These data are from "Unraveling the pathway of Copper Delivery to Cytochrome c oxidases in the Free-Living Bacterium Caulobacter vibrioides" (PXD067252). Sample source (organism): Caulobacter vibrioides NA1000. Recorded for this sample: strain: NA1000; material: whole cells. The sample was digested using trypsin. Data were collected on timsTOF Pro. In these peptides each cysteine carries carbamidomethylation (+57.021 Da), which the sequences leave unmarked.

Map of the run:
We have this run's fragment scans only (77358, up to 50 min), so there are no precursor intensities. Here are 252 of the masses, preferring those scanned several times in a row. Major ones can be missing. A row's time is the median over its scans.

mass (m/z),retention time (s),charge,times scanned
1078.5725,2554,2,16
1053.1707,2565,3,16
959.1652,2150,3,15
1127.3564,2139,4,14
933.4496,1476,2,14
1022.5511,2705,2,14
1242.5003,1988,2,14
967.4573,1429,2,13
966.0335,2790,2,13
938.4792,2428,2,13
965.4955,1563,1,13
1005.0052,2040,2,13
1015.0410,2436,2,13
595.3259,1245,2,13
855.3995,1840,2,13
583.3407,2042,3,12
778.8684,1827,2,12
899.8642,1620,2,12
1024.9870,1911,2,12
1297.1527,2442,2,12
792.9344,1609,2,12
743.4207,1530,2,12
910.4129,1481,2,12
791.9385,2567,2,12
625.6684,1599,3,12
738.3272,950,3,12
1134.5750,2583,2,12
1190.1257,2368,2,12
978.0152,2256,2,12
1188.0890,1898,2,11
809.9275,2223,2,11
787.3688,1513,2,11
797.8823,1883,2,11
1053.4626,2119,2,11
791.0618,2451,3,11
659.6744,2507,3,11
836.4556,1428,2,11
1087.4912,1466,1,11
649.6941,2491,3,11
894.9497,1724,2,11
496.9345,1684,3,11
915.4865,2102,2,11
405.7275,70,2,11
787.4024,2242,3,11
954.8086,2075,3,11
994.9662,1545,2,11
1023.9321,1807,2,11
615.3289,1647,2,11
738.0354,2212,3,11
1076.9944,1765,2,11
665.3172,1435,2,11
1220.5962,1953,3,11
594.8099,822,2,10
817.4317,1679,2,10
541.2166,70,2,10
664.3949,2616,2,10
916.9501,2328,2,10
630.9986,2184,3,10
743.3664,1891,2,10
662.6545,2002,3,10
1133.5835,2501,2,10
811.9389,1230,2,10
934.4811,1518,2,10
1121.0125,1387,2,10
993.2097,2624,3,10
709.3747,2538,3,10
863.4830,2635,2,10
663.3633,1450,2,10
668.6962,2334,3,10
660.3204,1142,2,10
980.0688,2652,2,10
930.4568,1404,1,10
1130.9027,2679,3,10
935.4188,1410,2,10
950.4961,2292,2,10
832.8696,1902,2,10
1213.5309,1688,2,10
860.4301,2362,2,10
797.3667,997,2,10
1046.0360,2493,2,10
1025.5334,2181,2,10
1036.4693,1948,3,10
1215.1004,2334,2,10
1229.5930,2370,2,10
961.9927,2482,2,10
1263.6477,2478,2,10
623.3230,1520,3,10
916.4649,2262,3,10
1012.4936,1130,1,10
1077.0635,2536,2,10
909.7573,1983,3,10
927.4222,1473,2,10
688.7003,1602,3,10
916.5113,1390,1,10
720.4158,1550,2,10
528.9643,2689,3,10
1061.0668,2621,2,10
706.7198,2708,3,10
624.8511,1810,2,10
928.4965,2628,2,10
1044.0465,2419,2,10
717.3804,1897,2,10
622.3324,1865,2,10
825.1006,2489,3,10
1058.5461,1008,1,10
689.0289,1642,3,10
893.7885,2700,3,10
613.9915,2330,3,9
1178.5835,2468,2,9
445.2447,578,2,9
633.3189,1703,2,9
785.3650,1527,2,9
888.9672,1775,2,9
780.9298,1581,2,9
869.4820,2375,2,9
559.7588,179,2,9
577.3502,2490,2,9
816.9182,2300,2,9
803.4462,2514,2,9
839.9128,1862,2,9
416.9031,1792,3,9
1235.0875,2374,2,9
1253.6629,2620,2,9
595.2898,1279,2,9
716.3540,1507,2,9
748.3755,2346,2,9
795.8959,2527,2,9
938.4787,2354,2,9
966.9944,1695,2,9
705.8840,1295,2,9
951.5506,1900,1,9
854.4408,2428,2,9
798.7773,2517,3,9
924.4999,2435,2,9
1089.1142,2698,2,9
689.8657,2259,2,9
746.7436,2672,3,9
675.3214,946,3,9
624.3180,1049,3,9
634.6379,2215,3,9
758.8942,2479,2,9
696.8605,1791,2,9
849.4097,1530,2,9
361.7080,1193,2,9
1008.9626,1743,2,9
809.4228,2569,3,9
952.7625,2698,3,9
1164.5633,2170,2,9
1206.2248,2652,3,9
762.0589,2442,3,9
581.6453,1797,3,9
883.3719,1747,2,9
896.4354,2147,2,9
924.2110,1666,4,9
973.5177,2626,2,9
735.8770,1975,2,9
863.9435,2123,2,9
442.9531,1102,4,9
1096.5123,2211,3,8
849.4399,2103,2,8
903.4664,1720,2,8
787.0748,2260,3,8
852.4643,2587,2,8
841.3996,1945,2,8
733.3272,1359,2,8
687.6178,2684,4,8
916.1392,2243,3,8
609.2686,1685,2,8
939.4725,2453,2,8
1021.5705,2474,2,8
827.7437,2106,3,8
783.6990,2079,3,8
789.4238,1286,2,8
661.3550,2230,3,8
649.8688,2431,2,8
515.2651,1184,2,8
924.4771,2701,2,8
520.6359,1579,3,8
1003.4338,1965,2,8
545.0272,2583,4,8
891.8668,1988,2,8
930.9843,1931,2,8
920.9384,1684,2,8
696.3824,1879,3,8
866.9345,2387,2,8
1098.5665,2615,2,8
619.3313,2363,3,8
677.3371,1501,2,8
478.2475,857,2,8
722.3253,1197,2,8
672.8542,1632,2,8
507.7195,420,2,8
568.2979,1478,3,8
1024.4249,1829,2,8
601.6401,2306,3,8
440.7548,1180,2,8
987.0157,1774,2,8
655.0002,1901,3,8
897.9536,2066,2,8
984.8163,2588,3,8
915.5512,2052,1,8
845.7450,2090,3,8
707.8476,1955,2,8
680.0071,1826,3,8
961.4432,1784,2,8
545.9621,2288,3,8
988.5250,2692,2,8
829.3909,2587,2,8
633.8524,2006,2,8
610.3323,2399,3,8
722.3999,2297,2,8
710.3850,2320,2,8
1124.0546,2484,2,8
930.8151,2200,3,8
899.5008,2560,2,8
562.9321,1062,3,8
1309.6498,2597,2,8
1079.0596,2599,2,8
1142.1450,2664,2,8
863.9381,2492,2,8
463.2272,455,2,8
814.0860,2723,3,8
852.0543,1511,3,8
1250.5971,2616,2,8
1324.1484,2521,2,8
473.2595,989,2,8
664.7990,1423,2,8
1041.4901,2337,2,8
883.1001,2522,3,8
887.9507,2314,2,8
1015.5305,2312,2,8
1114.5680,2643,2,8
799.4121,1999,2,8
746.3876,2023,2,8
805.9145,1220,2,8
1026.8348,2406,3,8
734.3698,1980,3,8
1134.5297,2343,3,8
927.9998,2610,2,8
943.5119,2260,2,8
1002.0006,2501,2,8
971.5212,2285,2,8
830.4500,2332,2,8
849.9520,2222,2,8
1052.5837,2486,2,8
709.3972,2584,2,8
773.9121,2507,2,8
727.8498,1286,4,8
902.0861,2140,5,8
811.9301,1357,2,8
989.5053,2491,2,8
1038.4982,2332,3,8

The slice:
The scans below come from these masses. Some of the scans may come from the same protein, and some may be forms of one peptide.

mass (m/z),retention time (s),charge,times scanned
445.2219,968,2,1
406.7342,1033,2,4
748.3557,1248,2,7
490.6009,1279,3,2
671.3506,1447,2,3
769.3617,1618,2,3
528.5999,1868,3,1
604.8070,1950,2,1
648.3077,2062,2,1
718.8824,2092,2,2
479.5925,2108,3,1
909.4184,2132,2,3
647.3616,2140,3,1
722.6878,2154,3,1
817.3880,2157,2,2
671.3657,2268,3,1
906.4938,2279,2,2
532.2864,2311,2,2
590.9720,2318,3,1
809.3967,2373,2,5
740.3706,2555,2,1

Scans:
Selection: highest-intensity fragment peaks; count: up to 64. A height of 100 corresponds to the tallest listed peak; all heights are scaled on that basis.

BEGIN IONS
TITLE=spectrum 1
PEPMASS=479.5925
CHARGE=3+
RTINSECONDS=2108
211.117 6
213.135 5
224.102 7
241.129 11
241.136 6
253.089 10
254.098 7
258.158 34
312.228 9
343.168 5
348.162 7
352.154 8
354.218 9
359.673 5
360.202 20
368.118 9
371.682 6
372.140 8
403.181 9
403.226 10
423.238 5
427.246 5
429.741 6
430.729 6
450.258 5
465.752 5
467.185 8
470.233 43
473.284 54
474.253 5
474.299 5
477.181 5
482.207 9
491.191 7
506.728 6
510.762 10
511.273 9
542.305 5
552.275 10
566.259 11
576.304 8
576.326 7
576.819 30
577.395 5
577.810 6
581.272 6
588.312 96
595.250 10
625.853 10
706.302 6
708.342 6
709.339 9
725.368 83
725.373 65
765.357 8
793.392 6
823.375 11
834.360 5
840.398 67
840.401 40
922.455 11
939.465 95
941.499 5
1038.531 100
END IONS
Proposed peptide: WVIVVDHDINAR
Reliability: almost certain, 99%
Not ruled out: none
Source protein: 3-polyprenyl-4-hydroxybenzoate decarboxylase (CCNA_00315, A0A0H3C3A6)
Peaks accounted for: 258.158 is a(2)+, 312.228 is VIV internal, 343.168 is y(3)-NH3+, 360.202 is y(3)+, 368.118 is DHD internal, 467.185 is VDHD internal, 470.233 is y(8)++, 473.284 is y(4)+, 510.762 is y(9)-H2O++, 576.304 is y(10)++, 588.312 is y(5)+, 625.853 is y(11)++, 708.342 is y(6)-NH3+, 725.368 is y(6)+, 823.375 is y(7)-NH3+, 840.398 is y(7)+, 939.465 is y(8)+, 1038.531 is y(9)+

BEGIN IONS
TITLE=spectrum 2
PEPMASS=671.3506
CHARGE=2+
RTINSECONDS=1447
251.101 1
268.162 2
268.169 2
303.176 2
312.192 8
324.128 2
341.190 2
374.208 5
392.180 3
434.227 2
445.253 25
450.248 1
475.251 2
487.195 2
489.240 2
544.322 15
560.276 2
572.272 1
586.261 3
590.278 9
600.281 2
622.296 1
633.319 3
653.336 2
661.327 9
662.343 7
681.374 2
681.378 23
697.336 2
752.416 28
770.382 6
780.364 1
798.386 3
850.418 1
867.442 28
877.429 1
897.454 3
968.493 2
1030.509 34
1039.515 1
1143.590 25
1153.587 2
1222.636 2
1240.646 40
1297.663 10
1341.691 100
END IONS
Proposed peptide: TPLYDAHVAAGAR
Reliability: almost certain, 99%
Not ruled out: none
Source protein: aminomethyltransferase (gcvT, A0A0H3CD57)
Peaks accounted for: 303.176 is y(3)+, 312.192 is b(3)+, 324.128 is DAH internal, 341.190 is y(7)++, 374.208 is y(4)+, 392.180 is LYD internal, 434.227 is y(9)++, 445.253 is y(5)+, 475.251 is b(4)+, 487.195 is YDAH internal, 544.322 is y(6)+, 572.272 is b(5)-H2O+, 590.278 is b(5)+, 661.327 is b(6)+, 662.343 is precursor-H2O++, 681.378 is y(7)+, 752.416 is y(8)+, 770.382 is a(7)+, 780.364 is b(7)-H2O+, 798.386 is b(7)+, 850.418 is y(9)-NH3+, 867.442 is y(9)+, 897.454 is b(8)+, 968.493 is b(9)+, 1030.509 is y(10)+, 1039.515 is b(10)+, 1143.590 is y(11)+, 1222.636 is y(12)-H2O+, 1240.646 is y(12)+, 1341.691 is precursor+

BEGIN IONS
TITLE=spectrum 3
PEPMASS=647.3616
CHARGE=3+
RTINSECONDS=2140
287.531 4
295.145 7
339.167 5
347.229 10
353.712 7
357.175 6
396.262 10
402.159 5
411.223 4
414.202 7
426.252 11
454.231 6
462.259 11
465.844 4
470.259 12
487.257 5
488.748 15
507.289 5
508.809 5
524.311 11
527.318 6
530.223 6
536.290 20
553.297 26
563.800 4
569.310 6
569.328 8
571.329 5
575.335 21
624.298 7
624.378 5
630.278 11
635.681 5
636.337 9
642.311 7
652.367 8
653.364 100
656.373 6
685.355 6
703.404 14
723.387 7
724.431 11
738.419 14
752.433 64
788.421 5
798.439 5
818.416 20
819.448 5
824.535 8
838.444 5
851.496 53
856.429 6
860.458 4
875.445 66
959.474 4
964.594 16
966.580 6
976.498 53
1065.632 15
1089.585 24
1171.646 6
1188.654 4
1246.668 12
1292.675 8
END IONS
Proposed peptide: KAPVQEVVLTGDQIDLSK
Reliability: almost certain, 99%
Not ruled out: none
Source protein: 3-polyprenyl-4-hydroxybenzoate decarboxylase (CCNA_00315, A0A0H3C3A6)
Peaks accounted for: 339.167 is VQE-H2O internal, 347.229 is y(3)+, 357.175 is VQE internal, 396.262 is b(4)+, 414.202 is GDQI internal, 426.252 is b(8)++, 454.231 is PVQE internal, 462.259 is y(4)+, 470.259 is QIDL internal, 488.748 is y(9)++, 507.289 is b(5)-NH3+, 524.311 is b(5)+, 536.290 is y(10)-H2O++, 553.297 is PVQEV internal, 575.335 is y(5)+, 636.337 is b(6)-NH3+, 652.367 is PVQEVV internal, 653.364 is b(6)+, 703.404 is y(6)+, 752.433 is b(7)+, 788.421 is b(15)-H2O++, 818.416 is y(7)+, 851.496 is b(8)+, 875.445 is y(8)+, 959.474 is y(9)-NH3+, 964.594 is b(9)+, 976.498 is y(9)+, 1065.632 is b(10)+, 1089.585 is y(10)+, 1188.654 is y(11)+

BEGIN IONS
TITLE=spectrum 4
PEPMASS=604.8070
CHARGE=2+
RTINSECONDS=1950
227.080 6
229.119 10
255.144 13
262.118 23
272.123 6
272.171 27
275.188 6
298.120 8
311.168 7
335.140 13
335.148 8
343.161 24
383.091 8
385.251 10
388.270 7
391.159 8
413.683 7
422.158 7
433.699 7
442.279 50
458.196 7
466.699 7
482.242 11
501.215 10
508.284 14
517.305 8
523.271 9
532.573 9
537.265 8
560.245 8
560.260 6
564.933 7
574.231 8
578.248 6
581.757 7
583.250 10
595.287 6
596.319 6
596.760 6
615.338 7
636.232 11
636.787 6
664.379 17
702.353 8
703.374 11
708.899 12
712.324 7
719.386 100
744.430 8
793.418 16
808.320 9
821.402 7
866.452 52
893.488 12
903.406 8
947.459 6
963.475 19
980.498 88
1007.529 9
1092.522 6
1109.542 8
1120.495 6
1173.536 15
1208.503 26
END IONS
Proposed peptide: VENFNYGIPR
Reliability: almost certain, 99%
Not ruled out: none
Source protein: Transporter, major facilitator superfamily (CCNA_01548, A0A0H3C8D4)
Peaks accounted for: 229.119 is b(2)+, 255.144 is y(2)-NH3+, 262.118 is NF internal, 272.171 is y(2)+, 343.161 is b(3)+, 385.251 is y(3)+, 391.159 is ENF internal, 442.279 is y(4)+, 482.242 is y(8)-NH3++, 702.353 is y(6)-NH3+, 719.386 is y(6)+, 866.452 is y(7)+, 963.475 is y(8)-NH3+, 980.498 is y(8)+, 1092.522 is y(9)-NH3+, 1109.542 is y(9)+

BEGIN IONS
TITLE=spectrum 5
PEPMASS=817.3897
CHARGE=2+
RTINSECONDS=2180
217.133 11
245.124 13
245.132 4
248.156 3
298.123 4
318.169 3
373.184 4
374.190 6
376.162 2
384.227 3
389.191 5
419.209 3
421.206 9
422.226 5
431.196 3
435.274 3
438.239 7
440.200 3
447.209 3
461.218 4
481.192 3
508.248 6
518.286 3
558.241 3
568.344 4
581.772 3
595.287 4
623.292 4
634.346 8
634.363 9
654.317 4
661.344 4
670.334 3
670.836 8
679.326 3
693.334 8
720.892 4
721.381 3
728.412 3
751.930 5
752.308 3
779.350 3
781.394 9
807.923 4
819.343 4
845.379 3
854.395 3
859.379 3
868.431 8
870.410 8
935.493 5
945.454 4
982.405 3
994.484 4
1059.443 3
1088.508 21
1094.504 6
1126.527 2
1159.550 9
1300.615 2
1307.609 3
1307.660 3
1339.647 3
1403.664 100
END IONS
Proposed peptide: MVPFAGYSM[+15.9949]PVQYK
Reliability: almost certain, 99%
Not ruled out: none
Source protein: aminomethyltransferase (gcvT, A0A0H3CD57)
Peaks accounted for: 217.133 is PF-CO internal, 245.132 is PF internal, 421.206 is y(3)-NH3+, 431.196 is SM[+15.9949]PV internal, 438.239 is y(3)+, 634.363 is y(5)+, 693.334 is y(12)-H2O++, 781.394 is y(6)+, 868.431 is y(7)+, 982.405 is b(9)-H2O+, 1088.508 is y(9)+, 1159.550 is y(10)+, 1403.664 is y(12)+

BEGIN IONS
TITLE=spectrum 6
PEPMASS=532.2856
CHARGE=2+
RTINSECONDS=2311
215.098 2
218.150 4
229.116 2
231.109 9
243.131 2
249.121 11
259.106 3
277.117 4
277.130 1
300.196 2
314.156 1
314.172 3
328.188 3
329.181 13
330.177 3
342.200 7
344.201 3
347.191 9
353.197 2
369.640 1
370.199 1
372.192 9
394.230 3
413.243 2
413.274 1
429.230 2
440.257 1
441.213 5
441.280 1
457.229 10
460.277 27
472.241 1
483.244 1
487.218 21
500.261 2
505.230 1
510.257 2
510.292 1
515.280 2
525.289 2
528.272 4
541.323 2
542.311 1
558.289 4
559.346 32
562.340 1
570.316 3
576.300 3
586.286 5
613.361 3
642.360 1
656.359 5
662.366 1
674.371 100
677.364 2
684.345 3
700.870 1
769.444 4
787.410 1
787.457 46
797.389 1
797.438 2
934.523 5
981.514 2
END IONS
Proposed peptide: EFIDVLEAK
Reliability: almost certain, 99%
Not ruled out: none
Source protein: 3-polyprenyl-4-hydroxybenzoate decarboxylase (CCNA_00315, A0A0H3C3A6)
Peaks accounted for: 218.150 is y(2)+, 229.116 is ID internal, 249.121 is a(2)+, 259.106 is b(2)-H2O+, 277.117 is b(2)+, 314.172 is LEA internal, 328.188 is IDV internal, 329.181 is y(3)-H2O+, 342.200 is VLE internal, 347.191 is y(3)+, 372.192 is b(3)-H2O+, 394.230 is y(7)++, 457.229 is DVLE internal, 460.277 is y(4)+, 487.218 is b(4)-H2O+, 505.230 is b(4)+, 542.311 is y(5)-NH3+, 559.346 is y(5)+, 586.286 is b(5)-H2O+, 656.359 is y(6)-H2O+, 674.371 is y(6)+, 769.444 is y(7)-H2O+, 787.457 is y(7)+, 934.523 is y(8)+

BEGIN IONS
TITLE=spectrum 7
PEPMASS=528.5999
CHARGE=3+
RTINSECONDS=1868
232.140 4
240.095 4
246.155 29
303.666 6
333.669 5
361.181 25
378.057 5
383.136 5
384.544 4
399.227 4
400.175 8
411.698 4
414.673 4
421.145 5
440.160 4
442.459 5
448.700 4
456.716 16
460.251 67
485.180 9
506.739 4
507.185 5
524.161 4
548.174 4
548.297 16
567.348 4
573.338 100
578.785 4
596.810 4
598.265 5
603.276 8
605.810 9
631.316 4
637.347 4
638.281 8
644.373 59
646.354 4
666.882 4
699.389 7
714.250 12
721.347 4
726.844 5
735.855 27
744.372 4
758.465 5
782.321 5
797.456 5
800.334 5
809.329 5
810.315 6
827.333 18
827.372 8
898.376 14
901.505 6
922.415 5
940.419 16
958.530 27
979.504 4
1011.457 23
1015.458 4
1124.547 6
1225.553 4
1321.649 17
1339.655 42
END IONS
Proposed peptide: IMEDHGGSLALVDAR
Reliability: almost certain, 99%
Not ruled out: none
Source protein: histidine kinase (ntrY, A0A0H3C8W0)
Peaks accounted for: 246.155 is y(2)+, 361.181 is y(3)+, 460.251 is y(4)+, 548.297 is y(11)++, 573.338 is y(5)+, 596.810 is y(12)-H2O++, 605.810 is y(12)++, 644.373 is y(6)+, 726.844 is y(14)-H2O++, 735.855 is y(14)++, 809.329 is b(8)-H2O+, 827.333 is b(8)+, 901.505 is y(9)+, 922.415 is b(9)-H2O+, 940.419 is b(9)+, 958.530 is y(10)+, 1011.457 is b(10)+, 1124.547 is b(11)+, 1321.649 is y(13)-H2O+, 1339.655 is y(13)+

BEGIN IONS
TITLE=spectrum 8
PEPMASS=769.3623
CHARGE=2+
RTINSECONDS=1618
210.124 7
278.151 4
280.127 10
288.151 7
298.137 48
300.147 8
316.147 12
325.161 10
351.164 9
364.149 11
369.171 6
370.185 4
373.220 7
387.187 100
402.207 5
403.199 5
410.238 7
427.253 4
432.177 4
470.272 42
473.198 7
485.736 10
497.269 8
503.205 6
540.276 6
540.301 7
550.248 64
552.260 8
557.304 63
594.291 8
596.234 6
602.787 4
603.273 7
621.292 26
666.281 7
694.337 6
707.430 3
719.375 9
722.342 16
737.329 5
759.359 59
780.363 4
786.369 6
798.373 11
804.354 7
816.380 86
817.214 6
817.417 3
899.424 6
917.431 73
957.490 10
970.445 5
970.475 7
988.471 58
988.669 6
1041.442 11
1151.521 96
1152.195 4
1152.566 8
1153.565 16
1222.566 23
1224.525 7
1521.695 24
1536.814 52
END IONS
Proposed peptide: [+42.0106]-SSVAYATGSDSPPTR
Reliability: almost certain, 99%
Not ruled out: none
Source protein: histidine kinase (ntrY, A0A0H3C8W0)
Peaks accounted for: 288.151 is a(3)+, 298.137 is b(3)-H2O+, 316.147 is b(3)+, 369.171 is b(4)-H2O+, 373.220 is y(3)+, 387.187 is b(4)+, 470.272 is y(4)+, 485.736 is y(10)-H2O++, 540.276 is y(5)-NH3+, 550.248 is b(5)+, 557.304 is y(5)+, 602.787 is y(12)-H2O++, 603.273 is b(6)-H2O+, 621.292 is b(6)+, 694.337 is a(7)+, 722.342 is b(7)+, 759.359 is y(7)+, 798.373 is y(8)-H2O+, 816.380 is y(8)+, 899.424 is y(9)-H2O+, 917.431 is y(9)+, 970.445 is y(10)-H2O+, 988.471 is y(10)+, 1151.521 is y(11)+, 1222.566 is y(12)+

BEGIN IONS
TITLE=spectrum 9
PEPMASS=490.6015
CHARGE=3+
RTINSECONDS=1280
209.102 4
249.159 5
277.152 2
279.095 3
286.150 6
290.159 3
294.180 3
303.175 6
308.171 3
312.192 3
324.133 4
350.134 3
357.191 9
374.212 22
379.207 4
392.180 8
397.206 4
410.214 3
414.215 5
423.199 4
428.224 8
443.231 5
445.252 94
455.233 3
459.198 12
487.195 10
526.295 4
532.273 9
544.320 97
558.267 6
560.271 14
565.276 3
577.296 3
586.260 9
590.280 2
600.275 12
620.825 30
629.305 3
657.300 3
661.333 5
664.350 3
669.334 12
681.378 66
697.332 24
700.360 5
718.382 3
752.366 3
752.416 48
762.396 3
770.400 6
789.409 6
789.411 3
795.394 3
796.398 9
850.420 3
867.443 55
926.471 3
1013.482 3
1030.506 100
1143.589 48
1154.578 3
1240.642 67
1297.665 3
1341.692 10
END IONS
Relative to scan 2, the neutral mass is about 128.10 Da heavier. Shared peaks include that scan's y(5)+, y(6)+, y(7)+, y(8)+, y(9)+, y(10)+, y(11)+ and y(12)+. Shifted by that mass: that scan's b(5)+ to 718.382 (b(6)+ here), b(6)+ to 789.411 (b(7)+ here), b(7)+ to 926.471 (b(8)+ here).
Proposed peptide: KTPLYDAHVAAGAR
Reliability: almost certain, 99%
Not ruled out: none
Source protein: aminomethyltransferase (gcvT, A0A0H3CD57)
Peaks accounted for: 209.102 is AH internal, 249.159 is LY-CO internal, 277.152 is LY internal, 279.095 is YD internal, 286.150 is y(3)-NH3+, 294.180 is TPL-H2O internal, 303.175 is y(3)+, 308.171 is AHV internal, 312.192 is TPL internal, 350.134 is YDA internal, 357.191 is y(4)-NH3+, 374.212 is y(4)+, 379.207 is AHVA internal, 392.180 is LYD internal, 423.199 is DAHV internal, 428.224 is y(5)-NH3+, 445.252 is y(5)+, 487.195 is YDAH internal, 544.320 is y(6)+, 560.271 is PLYDA internal, 620.825 is y(12)++, 664.350 is y(7)-NH3+, 681.378 is y(7)+, 697.332 is PLYDAH internal, 700.360 is b(6)-H2O+, 718.382 is b(6)+, 752.416 is y(8)+, 789.411 is b(7)+, 850.420 is y(9)-NH3+, 867.443 is y(9)+, 926.471 is b(8)+, 1013.482 is y(10)-NH3+, 1030.506 is y(10)+, 1143.589 is y(11)+, 1240.642 is y(12)+, 1341.692 is y(13)+

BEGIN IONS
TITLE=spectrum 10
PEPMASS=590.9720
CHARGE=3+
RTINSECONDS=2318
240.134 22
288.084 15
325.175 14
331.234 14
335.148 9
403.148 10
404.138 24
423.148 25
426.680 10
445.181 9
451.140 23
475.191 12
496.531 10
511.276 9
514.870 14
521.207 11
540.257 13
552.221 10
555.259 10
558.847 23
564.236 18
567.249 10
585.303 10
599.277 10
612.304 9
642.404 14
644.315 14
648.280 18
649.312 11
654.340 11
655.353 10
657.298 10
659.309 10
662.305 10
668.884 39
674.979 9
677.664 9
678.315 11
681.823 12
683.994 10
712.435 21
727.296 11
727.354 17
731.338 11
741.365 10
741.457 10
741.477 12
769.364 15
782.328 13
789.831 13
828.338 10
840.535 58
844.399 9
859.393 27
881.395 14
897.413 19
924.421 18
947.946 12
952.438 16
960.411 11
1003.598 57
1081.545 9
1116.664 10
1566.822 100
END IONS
Proposed peptide: GFDDGYLYVVRPIEK
Reliability: almost certain, 99%
Not ruled out: none
Source protein: histidine kinase (ntrY, A0A0H3C8W0)
Peaks accounted for: 288.084 is DDG internal, 558.847 is y(9)++, 585.303 is precursor-NH3+++, 642.404 is y(5)+, 668.884 is y(11)++, 741.457 is y(6)+, 840.535 is y(7)+, 1003.598 is y(8)+, 1116.664 is y(9)+, 1566.822 is y(13)+

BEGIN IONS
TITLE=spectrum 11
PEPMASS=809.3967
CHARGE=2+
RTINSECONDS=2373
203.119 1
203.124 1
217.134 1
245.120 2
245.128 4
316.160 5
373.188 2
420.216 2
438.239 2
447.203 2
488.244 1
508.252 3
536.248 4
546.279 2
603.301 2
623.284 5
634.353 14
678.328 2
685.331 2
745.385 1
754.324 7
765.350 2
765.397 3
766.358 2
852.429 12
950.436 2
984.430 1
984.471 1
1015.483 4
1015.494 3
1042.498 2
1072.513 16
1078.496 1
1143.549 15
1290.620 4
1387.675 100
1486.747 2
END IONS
Compared with scan 5, this peptide measures about 15.99 Da lighter. Shared peaks include scan 5's y(3)+ and y(5)+. Shifted by that mass: scan 5's y(6)+ to 765.397, y(7)+ to 852.429, y(9)+ to 1072.513, y(10)+ to 1143.549, y(12)+ to 1387.675.
Proposed peptide: MVPFAGYSMPVQYK
Reliability: almost certain, 99%
Not ruled out: none
Source protein: aminomethyltransferase (gcvT, A0A0H3CD57)
Peaks accounted for: 203.119 is a(2)+, 217.134 is PF-CO internal, 245.128 is PF internal, 373.188 is PFAG internal, 438.239 is y(3)+, 508.252 is y(8)++, 536.248 is PFAGY internal, 546.279 is b(5)+, 603.301 is b(6)+, 623.284 is PFAGYS internal, 634.353 is y(5)+, 685.331 is y(12)-H2O++, 765.397 is y(6)+, 766.358 is b(7)+, 852.429 is y(7)+, 984.430 is b(9)+, 1015.494 is y(8)+, 1072.513 is y(9)+, 1143.549 is y(10)+, 1290.620 is y(11)+, 1387.675 is y(12)+, 1486.747 is y(13)+

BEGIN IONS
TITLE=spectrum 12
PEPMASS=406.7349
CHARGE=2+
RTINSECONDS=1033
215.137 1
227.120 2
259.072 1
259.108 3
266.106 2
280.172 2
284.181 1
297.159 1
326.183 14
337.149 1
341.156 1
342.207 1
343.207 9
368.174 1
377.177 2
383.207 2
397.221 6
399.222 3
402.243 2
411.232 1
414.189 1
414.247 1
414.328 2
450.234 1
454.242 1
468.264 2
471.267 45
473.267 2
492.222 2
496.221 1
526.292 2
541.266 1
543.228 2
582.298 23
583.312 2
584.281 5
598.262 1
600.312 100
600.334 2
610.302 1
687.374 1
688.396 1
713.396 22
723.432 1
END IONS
Proposed peptide: VLEGAPAR
Reliability: almost certain, 99%
Not ruled out: none
Source protein: aminomethyltransferase (gcvT, A0A0H3CD57)
Peaks accounted for: 297.159 is GAPA internal, 326.183 is y(3)-NH3+, 342.207 is b(3)+, 343.207 is y(3)+, 397.221 is y(4)-NH3+, 399.222 is b(4)+, 414.247 is y(4)+, 454.242 is y(5)-NH3+, 471.267 is y(5)+, 582.298 is y(6)-H2O+, 600.312 is y(6)+, 713.396 is y(7)+

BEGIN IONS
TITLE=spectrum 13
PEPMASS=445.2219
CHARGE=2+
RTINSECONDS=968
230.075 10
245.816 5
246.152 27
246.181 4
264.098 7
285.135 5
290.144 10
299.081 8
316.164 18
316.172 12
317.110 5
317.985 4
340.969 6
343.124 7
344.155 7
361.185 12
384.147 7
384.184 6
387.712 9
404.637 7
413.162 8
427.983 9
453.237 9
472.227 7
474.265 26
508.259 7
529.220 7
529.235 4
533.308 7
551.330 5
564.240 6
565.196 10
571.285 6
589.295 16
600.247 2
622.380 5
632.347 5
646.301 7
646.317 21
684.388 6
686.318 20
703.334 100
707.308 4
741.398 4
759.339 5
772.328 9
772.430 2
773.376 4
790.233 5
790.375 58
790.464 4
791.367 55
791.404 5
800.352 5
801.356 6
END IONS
Proposed peptide: VSGGDLDAR
Reliability: almost certain, 99%
Not ruled out: none
Source protein: histidine kinase (ntrY, A0A0H3C8W0)
Peaks accounted for: 246.152 is y(2)+, 317.110 is SGGD internal, 344.155 is y(3)-NH3+, 361.185 is y(3)+, 474.265 is y(4)+, 571.285 is y(5)-H2O+, 589.295 is y(5)+, 646.317 is y(6)+, 686.318 is y(7)-NH3+, 703.334 is y(7)+, 790.375 is y(8)+

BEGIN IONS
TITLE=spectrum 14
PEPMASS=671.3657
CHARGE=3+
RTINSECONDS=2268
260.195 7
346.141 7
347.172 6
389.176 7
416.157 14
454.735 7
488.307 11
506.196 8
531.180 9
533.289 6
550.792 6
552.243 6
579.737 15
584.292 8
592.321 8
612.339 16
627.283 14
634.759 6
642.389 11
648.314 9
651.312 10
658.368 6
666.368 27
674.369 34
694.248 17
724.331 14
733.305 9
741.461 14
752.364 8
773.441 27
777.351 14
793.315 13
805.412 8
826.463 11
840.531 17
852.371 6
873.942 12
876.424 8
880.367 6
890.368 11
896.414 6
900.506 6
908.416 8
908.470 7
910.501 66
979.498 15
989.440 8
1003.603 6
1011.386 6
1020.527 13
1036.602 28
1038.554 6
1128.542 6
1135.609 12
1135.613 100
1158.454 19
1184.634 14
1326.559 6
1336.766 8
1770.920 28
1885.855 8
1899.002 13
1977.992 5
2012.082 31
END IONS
Relative to scan 10, this peptide measures about 241.18 Da heavier. Shared peaks include that scan's y(5)+, y(6)+, y(7)+ and y(8)+.
Proposed peptide: LKGFDDGYLYVVRPIEK
Reliability: highly likely, 90%
Not ruled out: none
Source protein: histidine kinase (ntrY, A0A0H3C8W0)
Peaks accounted for: 642.389 is y(5)+, 741.461 is y(6)+, 840.531 is y(7)+, 896.414 is b(8)+, 1003.603 is y(8)+, 1336.766 is y(11)+, 1770.920 is y(15)+, 1899.002 is y(16)+, 2012.082 is precursor+

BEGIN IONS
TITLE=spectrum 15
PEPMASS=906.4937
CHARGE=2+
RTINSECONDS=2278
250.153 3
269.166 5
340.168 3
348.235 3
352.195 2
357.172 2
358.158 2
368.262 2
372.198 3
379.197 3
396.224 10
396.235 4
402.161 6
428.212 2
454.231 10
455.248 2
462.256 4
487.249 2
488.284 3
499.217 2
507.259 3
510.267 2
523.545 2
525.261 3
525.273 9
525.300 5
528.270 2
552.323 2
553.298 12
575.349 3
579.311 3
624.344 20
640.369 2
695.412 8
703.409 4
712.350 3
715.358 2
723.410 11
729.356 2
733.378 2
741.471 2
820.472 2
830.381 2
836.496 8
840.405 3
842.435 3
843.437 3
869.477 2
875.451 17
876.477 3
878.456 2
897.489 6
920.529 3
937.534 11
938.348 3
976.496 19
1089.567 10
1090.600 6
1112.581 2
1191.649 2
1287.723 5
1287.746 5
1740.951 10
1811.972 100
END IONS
Against scan 3, the neutral mass is about 128.09 Da lighter. Shared peaks include that scan's y(4)+, y(5)+, y(6)+, y(8)+, y(9)+ and y(10)+. Shifted by that mass: scan 3's b(5)+ to 396.224 (b(4)+ here), b(6)+ to 525.261 (b(5)+ here), b(7)+ to 624.344 (b(6)+ here), b(8)+ to 723.410 (b(7)+ here), b(9)+ to 836.496 (b(8)+ here).
Proposed peptide: APVQEVVLTGDQIDLSK
Reliability: almost certain, 99%
Not ruled out: none
Source protein: 3-polyprenyl-4-hydroxybenzoate decarboxylase (CCNA_00315, A0A0H3C3A6)
Peaks accounted for: 250.153 is b(3)-H2O+, 379.197 is b(4)-NH3+, 396.224 is b(4)+, 402.161 is TGDQ internal, 454.231 is PVQE internal, 462.256 is y(4)+, 507.259 is b(5)-H2O+, 525.261 is b(5)+, 553.298 is PVQEV internal, 575.349 is y(5)+, 624.344 is b(6)+, 695.412 is a(7)+, 703.409 is y(6)+, 723.410 is b(7)+, 836.496 is b(8)+, 875.451 is y(8)+, 897.489 is precursor-H2O++, 937.534 is b(9)+, 976.496 is y(9)+, 1089.567 is y(10)+, 1287.723 is y(12)+, 1740.951 is y(16)+

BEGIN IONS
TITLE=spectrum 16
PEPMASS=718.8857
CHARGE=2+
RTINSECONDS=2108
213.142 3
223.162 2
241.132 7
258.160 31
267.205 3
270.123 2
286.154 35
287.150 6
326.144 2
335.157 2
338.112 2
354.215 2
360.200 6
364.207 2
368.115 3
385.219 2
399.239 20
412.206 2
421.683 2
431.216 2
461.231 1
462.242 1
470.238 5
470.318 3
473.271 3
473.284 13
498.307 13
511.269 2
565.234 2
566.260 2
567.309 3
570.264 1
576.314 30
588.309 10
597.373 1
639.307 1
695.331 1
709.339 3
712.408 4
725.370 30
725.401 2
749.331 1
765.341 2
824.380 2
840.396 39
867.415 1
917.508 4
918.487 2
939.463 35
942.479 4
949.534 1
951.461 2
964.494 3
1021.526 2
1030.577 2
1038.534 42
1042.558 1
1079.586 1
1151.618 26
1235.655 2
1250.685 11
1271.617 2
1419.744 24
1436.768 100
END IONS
The same neutral mass as scan 1, at another charge and at about the same time. Recurring here: scan 1's y(4)+, y(5)+, y(6)+, y(7)+, y(8)+, y(8)++, y(9)+ and y(10)++.
Proposed peptide: WVIVVDHDINAR
Reliability: almost certain, 99%
Not ruled out: none
Source protein: 3-polyprenyl-4-hydroxybenzoate decarboxylase (CCNA_00315, A0A0H3C3A6)
Peaks accounted for: 258.160 is a(2)+, 286.154 is b(2)+, 360.200 is y(3)+, 399.239 is b(3)+, 461.231 is y(8)-H2O++, 470.238 is y(8)++, 473.284 is y(4)+, 498.307 is b(4)+, 567.309 is y(10)-H2O++, 576.314 is y(10)++, 588.309 is y(5)+, 597.373 is b(5)+, 712.408 is b(6)+, 725.370 is y(6)+, 840.396 is y(7)+, 939.463 is y(8)+, 964.494 is b(8)+, 1038.534 is y(9)+, 1151.618 is y(10)+, 1250.685 is y(11)+, 1436.768 is precursor+

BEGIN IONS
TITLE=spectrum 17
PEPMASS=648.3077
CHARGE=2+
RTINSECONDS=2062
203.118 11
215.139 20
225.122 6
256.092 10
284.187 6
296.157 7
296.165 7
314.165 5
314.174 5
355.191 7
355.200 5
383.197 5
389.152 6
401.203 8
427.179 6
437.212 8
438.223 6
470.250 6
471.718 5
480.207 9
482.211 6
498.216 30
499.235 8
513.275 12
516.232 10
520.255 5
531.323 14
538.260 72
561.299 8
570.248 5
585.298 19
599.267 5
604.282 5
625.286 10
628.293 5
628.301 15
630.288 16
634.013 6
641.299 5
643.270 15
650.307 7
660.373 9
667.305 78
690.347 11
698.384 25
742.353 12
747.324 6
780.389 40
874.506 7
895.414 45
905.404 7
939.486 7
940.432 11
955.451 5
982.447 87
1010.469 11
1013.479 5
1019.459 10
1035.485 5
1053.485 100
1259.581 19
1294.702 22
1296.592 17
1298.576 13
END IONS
Proposed peptide: EIASDLETFDR
Reliability: almost certain, 99%
Not ruled out: none
Source protein: histidine kinase (ntrY, A0A0H3C8W0)
Peaks accounted for: 215.139 is a(2)+, 225.122 is b(2)-H2O+, 296.157 is b(3)-H2O+, 314.174 is b(3)+, 401.203 is b(4)+, 437.212 is y(3)+, 498.216 is b(5)-H2O+, 516.232 is b(5)+, 520.255 is y(4)-H2O+, 538.260 is y(4)+, 667.305 is y(5)+, 780.389 is y(6)+, 895.414 is y(7)+, 982.447 is y(8)+, 1053.485 is y(9)+
Likely interfering peptide: LREGELPGSMTLEDLKR (3+), giving 531.323 is y(4)+, 585.298 is b(5)+, 698.384 is b(6)+, 939.486 is b(9)+

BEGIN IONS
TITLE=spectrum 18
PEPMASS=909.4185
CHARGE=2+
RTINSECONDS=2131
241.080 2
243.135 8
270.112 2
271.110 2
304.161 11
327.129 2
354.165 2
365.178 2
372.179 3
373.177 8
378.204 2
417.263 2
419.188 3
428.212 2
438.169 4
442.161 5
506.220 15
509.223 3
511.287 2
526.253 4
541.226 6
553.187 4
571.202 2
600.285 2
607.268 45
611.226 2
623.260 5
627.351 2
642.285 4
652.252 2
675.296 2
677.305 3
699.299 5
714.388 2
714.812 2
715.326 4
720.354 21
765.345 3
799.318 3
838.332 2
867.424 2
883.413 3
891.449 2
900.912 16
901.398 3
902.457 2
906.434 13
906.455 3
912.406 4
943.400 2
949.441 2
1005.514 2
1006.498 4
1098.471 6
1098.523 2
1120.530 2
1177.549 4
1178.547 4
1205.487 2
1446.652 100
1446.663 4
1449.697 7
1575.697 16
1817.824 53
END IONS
Proposed peptide: LEEPGDGDVWITSDER
Reliability: almost certain, 99%
Not ruled out: none
Source protein: histidine kinase (ntrY, A0A0H3C8W0)
Peaks accounted for: 243.135 is b(2)+, 304.161 is y(2)+, 327.129 is PGDG internal, 354.165 is b(3)-H2O+, 372.179 is b(3)+, 419.188 is y(3)+, 442.161 is PGDGD internal, 506.220 is y(4)+, 526.253 is b(5)+, 541.226 is PGDGDV internal, 607.268 is y(5)+, 623.260 is b(6)-H2O+, 675.296 is y(12)++, 715.326 is y(13)-NH3++, 720.354 is y(6)+, 900.912 is precursor-NH3++, 906.434 is y(7)+, 912.406 is b(9)+, 1005.514 is y(8)+, 1098.471 is b(10)+, 1120.530 is y(9)+, 1177.549 is y(10)+, 1178.547 is y(10)+ isotope, 1446.652 is y(13)+, 1575.697 is y(14)+, 1817.824 is precursor+

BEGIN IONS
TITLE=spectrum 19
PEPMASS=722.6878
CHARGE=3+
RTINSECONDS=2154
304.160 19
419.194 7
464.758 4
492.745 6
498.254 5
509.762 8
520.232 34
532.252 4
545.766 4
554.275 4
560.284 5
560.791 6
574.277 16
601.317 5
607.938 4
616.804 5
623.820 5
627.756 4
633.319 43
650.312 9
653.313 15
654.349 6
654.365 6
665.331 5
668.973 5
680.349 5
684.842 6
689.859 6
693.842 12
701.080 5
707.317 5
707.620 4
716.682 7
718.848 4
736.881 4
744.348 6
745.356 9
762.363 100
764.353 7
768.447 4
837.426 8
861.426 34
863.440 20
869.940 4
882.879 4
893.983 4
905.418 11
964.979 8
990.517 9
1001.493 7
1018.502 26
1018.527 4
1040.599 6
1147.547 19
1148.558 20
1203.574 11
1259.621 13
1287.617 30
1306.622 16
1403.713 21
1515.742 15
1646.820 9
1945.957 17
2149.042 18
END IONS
Proposed peptide: GYCLRPTGLEGTVELTDER
Reliability: almost certain, 99%
Not ruled out: none
Source protein: Lipoprotein (CCNA_03167, A0A0H3CCJ3)
Peaks accounted for: 304.160 is y(2)+, 419.194 is y(3)+, 498.254 is PTGLE internal, 509.762 is b(9)++, 520.232 is y(4)+, 574.277 is b(10)++, 633.319 is y(5)+, 650.312 is b(5)+, 653.313 is b(12)++, 693.842 is b(13)-H2O++, 716.682 is precursor-H2O+++, 744.348 is y(6)-H2O+, 762.363 is y(6)+, 861.426 is y(7)+, 905.418 is b(8)+, 964.979 is y(17)-NH3++, 990.517 is a(9)+, 1001.493 is b(9)-NH3+, 1018.502 is b(9)+, 1147.547 is b(10)+, 1148.558 is y(10)+, 1287.617 is b(12)-H2O+, 1515.742 is b(14)-H2O+, 1646.820 is b(15)+, 1945.957 is y(17)+

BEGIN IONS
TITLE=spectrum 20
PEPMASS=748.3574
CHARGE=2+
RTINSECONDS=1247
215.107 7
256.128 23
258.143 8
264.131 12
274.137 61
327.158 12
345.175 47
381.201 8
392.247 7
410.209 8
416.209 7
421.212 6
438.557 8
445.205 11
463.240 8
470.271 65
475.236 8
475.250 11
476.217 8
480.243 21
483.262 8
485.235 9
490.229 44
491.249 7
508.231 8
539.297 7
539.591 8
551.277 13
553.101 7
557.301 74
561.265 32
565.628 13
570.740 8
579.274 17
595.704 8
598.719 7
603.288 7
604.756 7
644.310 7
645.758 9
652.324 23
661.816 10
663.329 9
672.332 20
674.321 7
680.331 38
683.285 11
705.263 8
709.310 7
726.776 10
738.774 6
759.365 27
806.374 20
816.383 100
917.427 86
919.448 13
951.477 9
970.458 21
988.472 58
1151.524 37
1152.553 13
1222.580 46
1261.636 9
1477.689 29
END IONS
Against scan 8, the neutral mass is about 42.01 Da lighter. Shared peaks include scan 8's y(4)+, y(5)+, y(7)+, y(8)+, y(9)+, y(10)+, y(11)+ and y(12)+. Shifted by that mass: scan 8's b(3)+ to 274.137, b(4)+ to 345.175, b(5)+ to 508.231, b(6)+ to 579.274, b(7)+ to 680.331.
Proposed peptide: SSVAYATGSDSPPTR
Reliability: almost certain, 99%
Not ruled out: none
Source protein: histidine kinase (ntrY, A0A0H3C8W0)
Peaks accounted for: 256.128 is b(3)-H2O+, 258.143 is SVA internal, 274.137 is b(3)+, 345.175 is b(4)+, 470.271 is y(4)+, 480.243 is a(5)+, 490.229 is b(5)-H2O+, 508.231 is b(5)+, 539.297 is y(5)-H2O+, 551.277 is a(6)+, 557.301 is y(5)+, 561.265 is b(6)-H2O+, 579.274 is b(6)+, 652.324 is y(13)-H2O++, 672.332 is y(6)+, 680.331 is b(7)+, 759.365 is y(7)+, 806.374 is b(9)-H2O+, 816.383 is y(8)+, 917.427 is y(9)+, 970.458 is y(10)-H2O+, 988.472 is y(10)+, 1151.524 is y(11)+, 1222.580 is y(12)+

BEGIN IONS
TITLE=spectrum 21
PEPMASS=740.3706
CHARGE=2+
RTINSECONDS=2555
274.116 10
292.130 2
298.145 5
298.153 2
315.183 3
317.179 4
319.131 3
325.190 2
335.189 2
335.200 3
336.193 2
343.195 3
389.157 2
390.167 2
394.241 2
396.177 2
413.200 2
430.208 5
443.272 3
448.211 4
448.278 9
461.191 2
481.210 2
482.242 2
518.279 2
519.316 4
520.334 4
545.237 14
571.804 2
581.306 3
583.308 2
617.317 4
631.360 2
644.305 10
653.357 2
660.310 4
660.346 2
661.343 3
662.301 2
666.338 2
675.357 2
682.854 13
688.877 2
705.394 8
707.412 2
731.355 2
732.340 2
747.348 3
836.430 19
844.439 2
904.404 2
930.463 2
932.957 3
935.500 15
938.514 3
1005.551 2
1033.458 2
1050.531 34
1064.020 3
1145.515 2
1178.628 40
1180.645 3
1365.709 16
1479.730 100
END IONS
Proposed peptide: DWKDVMWAISTK
Reliability: almost certain, 99%
Not ruled out: none
Source protein: 3-polyprenyl-4-hydroxybenzoate decarboxylase (CCNA_00315, A0A0H3C3A6)
Peaks accounted for: 274.116 is a(2)+, 315.183 is WK internal, 317.179 is y(3)-H2O+, 335.189 is y(3)+, 343.195 is KDV internal, 430.208 is b(3)+, 448.278 is y(4)+, 481.210 is b(7)++, 519.316 is y(5)+, 545.237 is b(4)+, 581.306 is y(10)-NH3++, 644.305 is b(5)+, 682.854 is y(11)++, 705.394 is y(6)+, 836.430 is y(7)+, 935.500 is y(8)+, 1050.531 is y(9)+, 1178.628 is y(10)+, 1479.730 is precursor+

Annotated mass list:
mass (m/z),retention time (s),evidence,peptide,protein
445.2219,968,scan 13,VSGGDLDAR,ntrY
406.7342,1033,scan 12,VLEGAPAR,gcvT
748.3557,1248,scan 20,SSVAYATGSDSPPTR,ntrY
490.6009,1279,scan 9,KTPLYDAHVAAGAR,gcvT
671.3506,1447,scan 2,TPLYDAHVAAGAR,gcvT
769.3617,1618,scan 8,[+42.0106]-SSVAYATGSDSPPTR,ntrY
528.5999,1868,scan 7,IMEDHGGSLALVDAR,ntrY
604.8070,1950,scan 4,VENFNYGIPR,"Transporter, major facilitator superfamily (A0A0H3C8D4)"
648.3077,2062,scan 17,EIASDLETFDR,ntrY
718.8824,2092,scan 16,WVIVVDHDINAR,3-polyprenyl-4-hydroxybenzoate decarboxylase (A0A0H3C3A6)
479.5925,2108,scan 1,WVIVVDHDINAR,3-polyprenyl-4-hydroxybenzoate decarboxylase (A0A0H3C3A6)
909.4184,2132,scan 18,LEEPGDGDVWITSDER,ntrY
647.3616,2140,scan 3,KAPVQEVVLTGDQIDLSK,3-polyprenyl-4-hydroxybenzoate decarboxylase (A0A0H3C3A6)
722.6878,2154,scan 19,GYCLRPTGLEGTVELTDER,Lipoprotein (A0A0H3CCJ3)
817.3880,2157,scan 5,MVPFAGYSM[+15.9949]PVQYK,gcvT
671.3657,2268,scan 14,LKGFDDGYLYVVRPIEK,ntrY
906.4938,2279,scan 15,APVQEVVLTGDQIDLSK,3-polyprenyl-4-hydroxybenzoate decarboxylase (A0A0H3C3A6)
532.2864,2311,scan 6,EFIDVLEAK,3-polyprenyl-4-hydroxybenzoate decarboxylase (A0A0H3C3A6)
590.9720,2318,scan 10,GFDDGYLYVVRPIEK,ntrY
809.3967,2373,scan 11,MVPFAGYSMPVQYK,gcvT
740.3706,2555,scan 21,DWKDVMWAISTK,3-polyprenyl-4-hydroxybenzoate decarboxylase (A0A0H3C3A6)

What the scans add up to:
- Scans 1, 3, 6, 15, 16 and 21: 5 peptides of 3-polyprenyl-4-hydroxybenzoate decarboxylase (CCNA_00315, A0A0H3C3A6). These scans cover residues 8-16, 134-151 and 407-430 of its 509 residues.
- Scans 2, 5, 9, 11 and 12: 4 peptides of aminomethyltransferase (gcvT, A0A0H3CD57). These scans cover residues 13-40 and 296-303 of its 375 residues.
- Scans 7, 8, 10, 13, 14, 17, 18 and 20: 7 peptides of histidine kinase (ntrY, A0A0H3C8W0). These scans cover residues 2-16, 259-275, 345-353, 539-549, 606-621 and 704-718 of its 747 residues.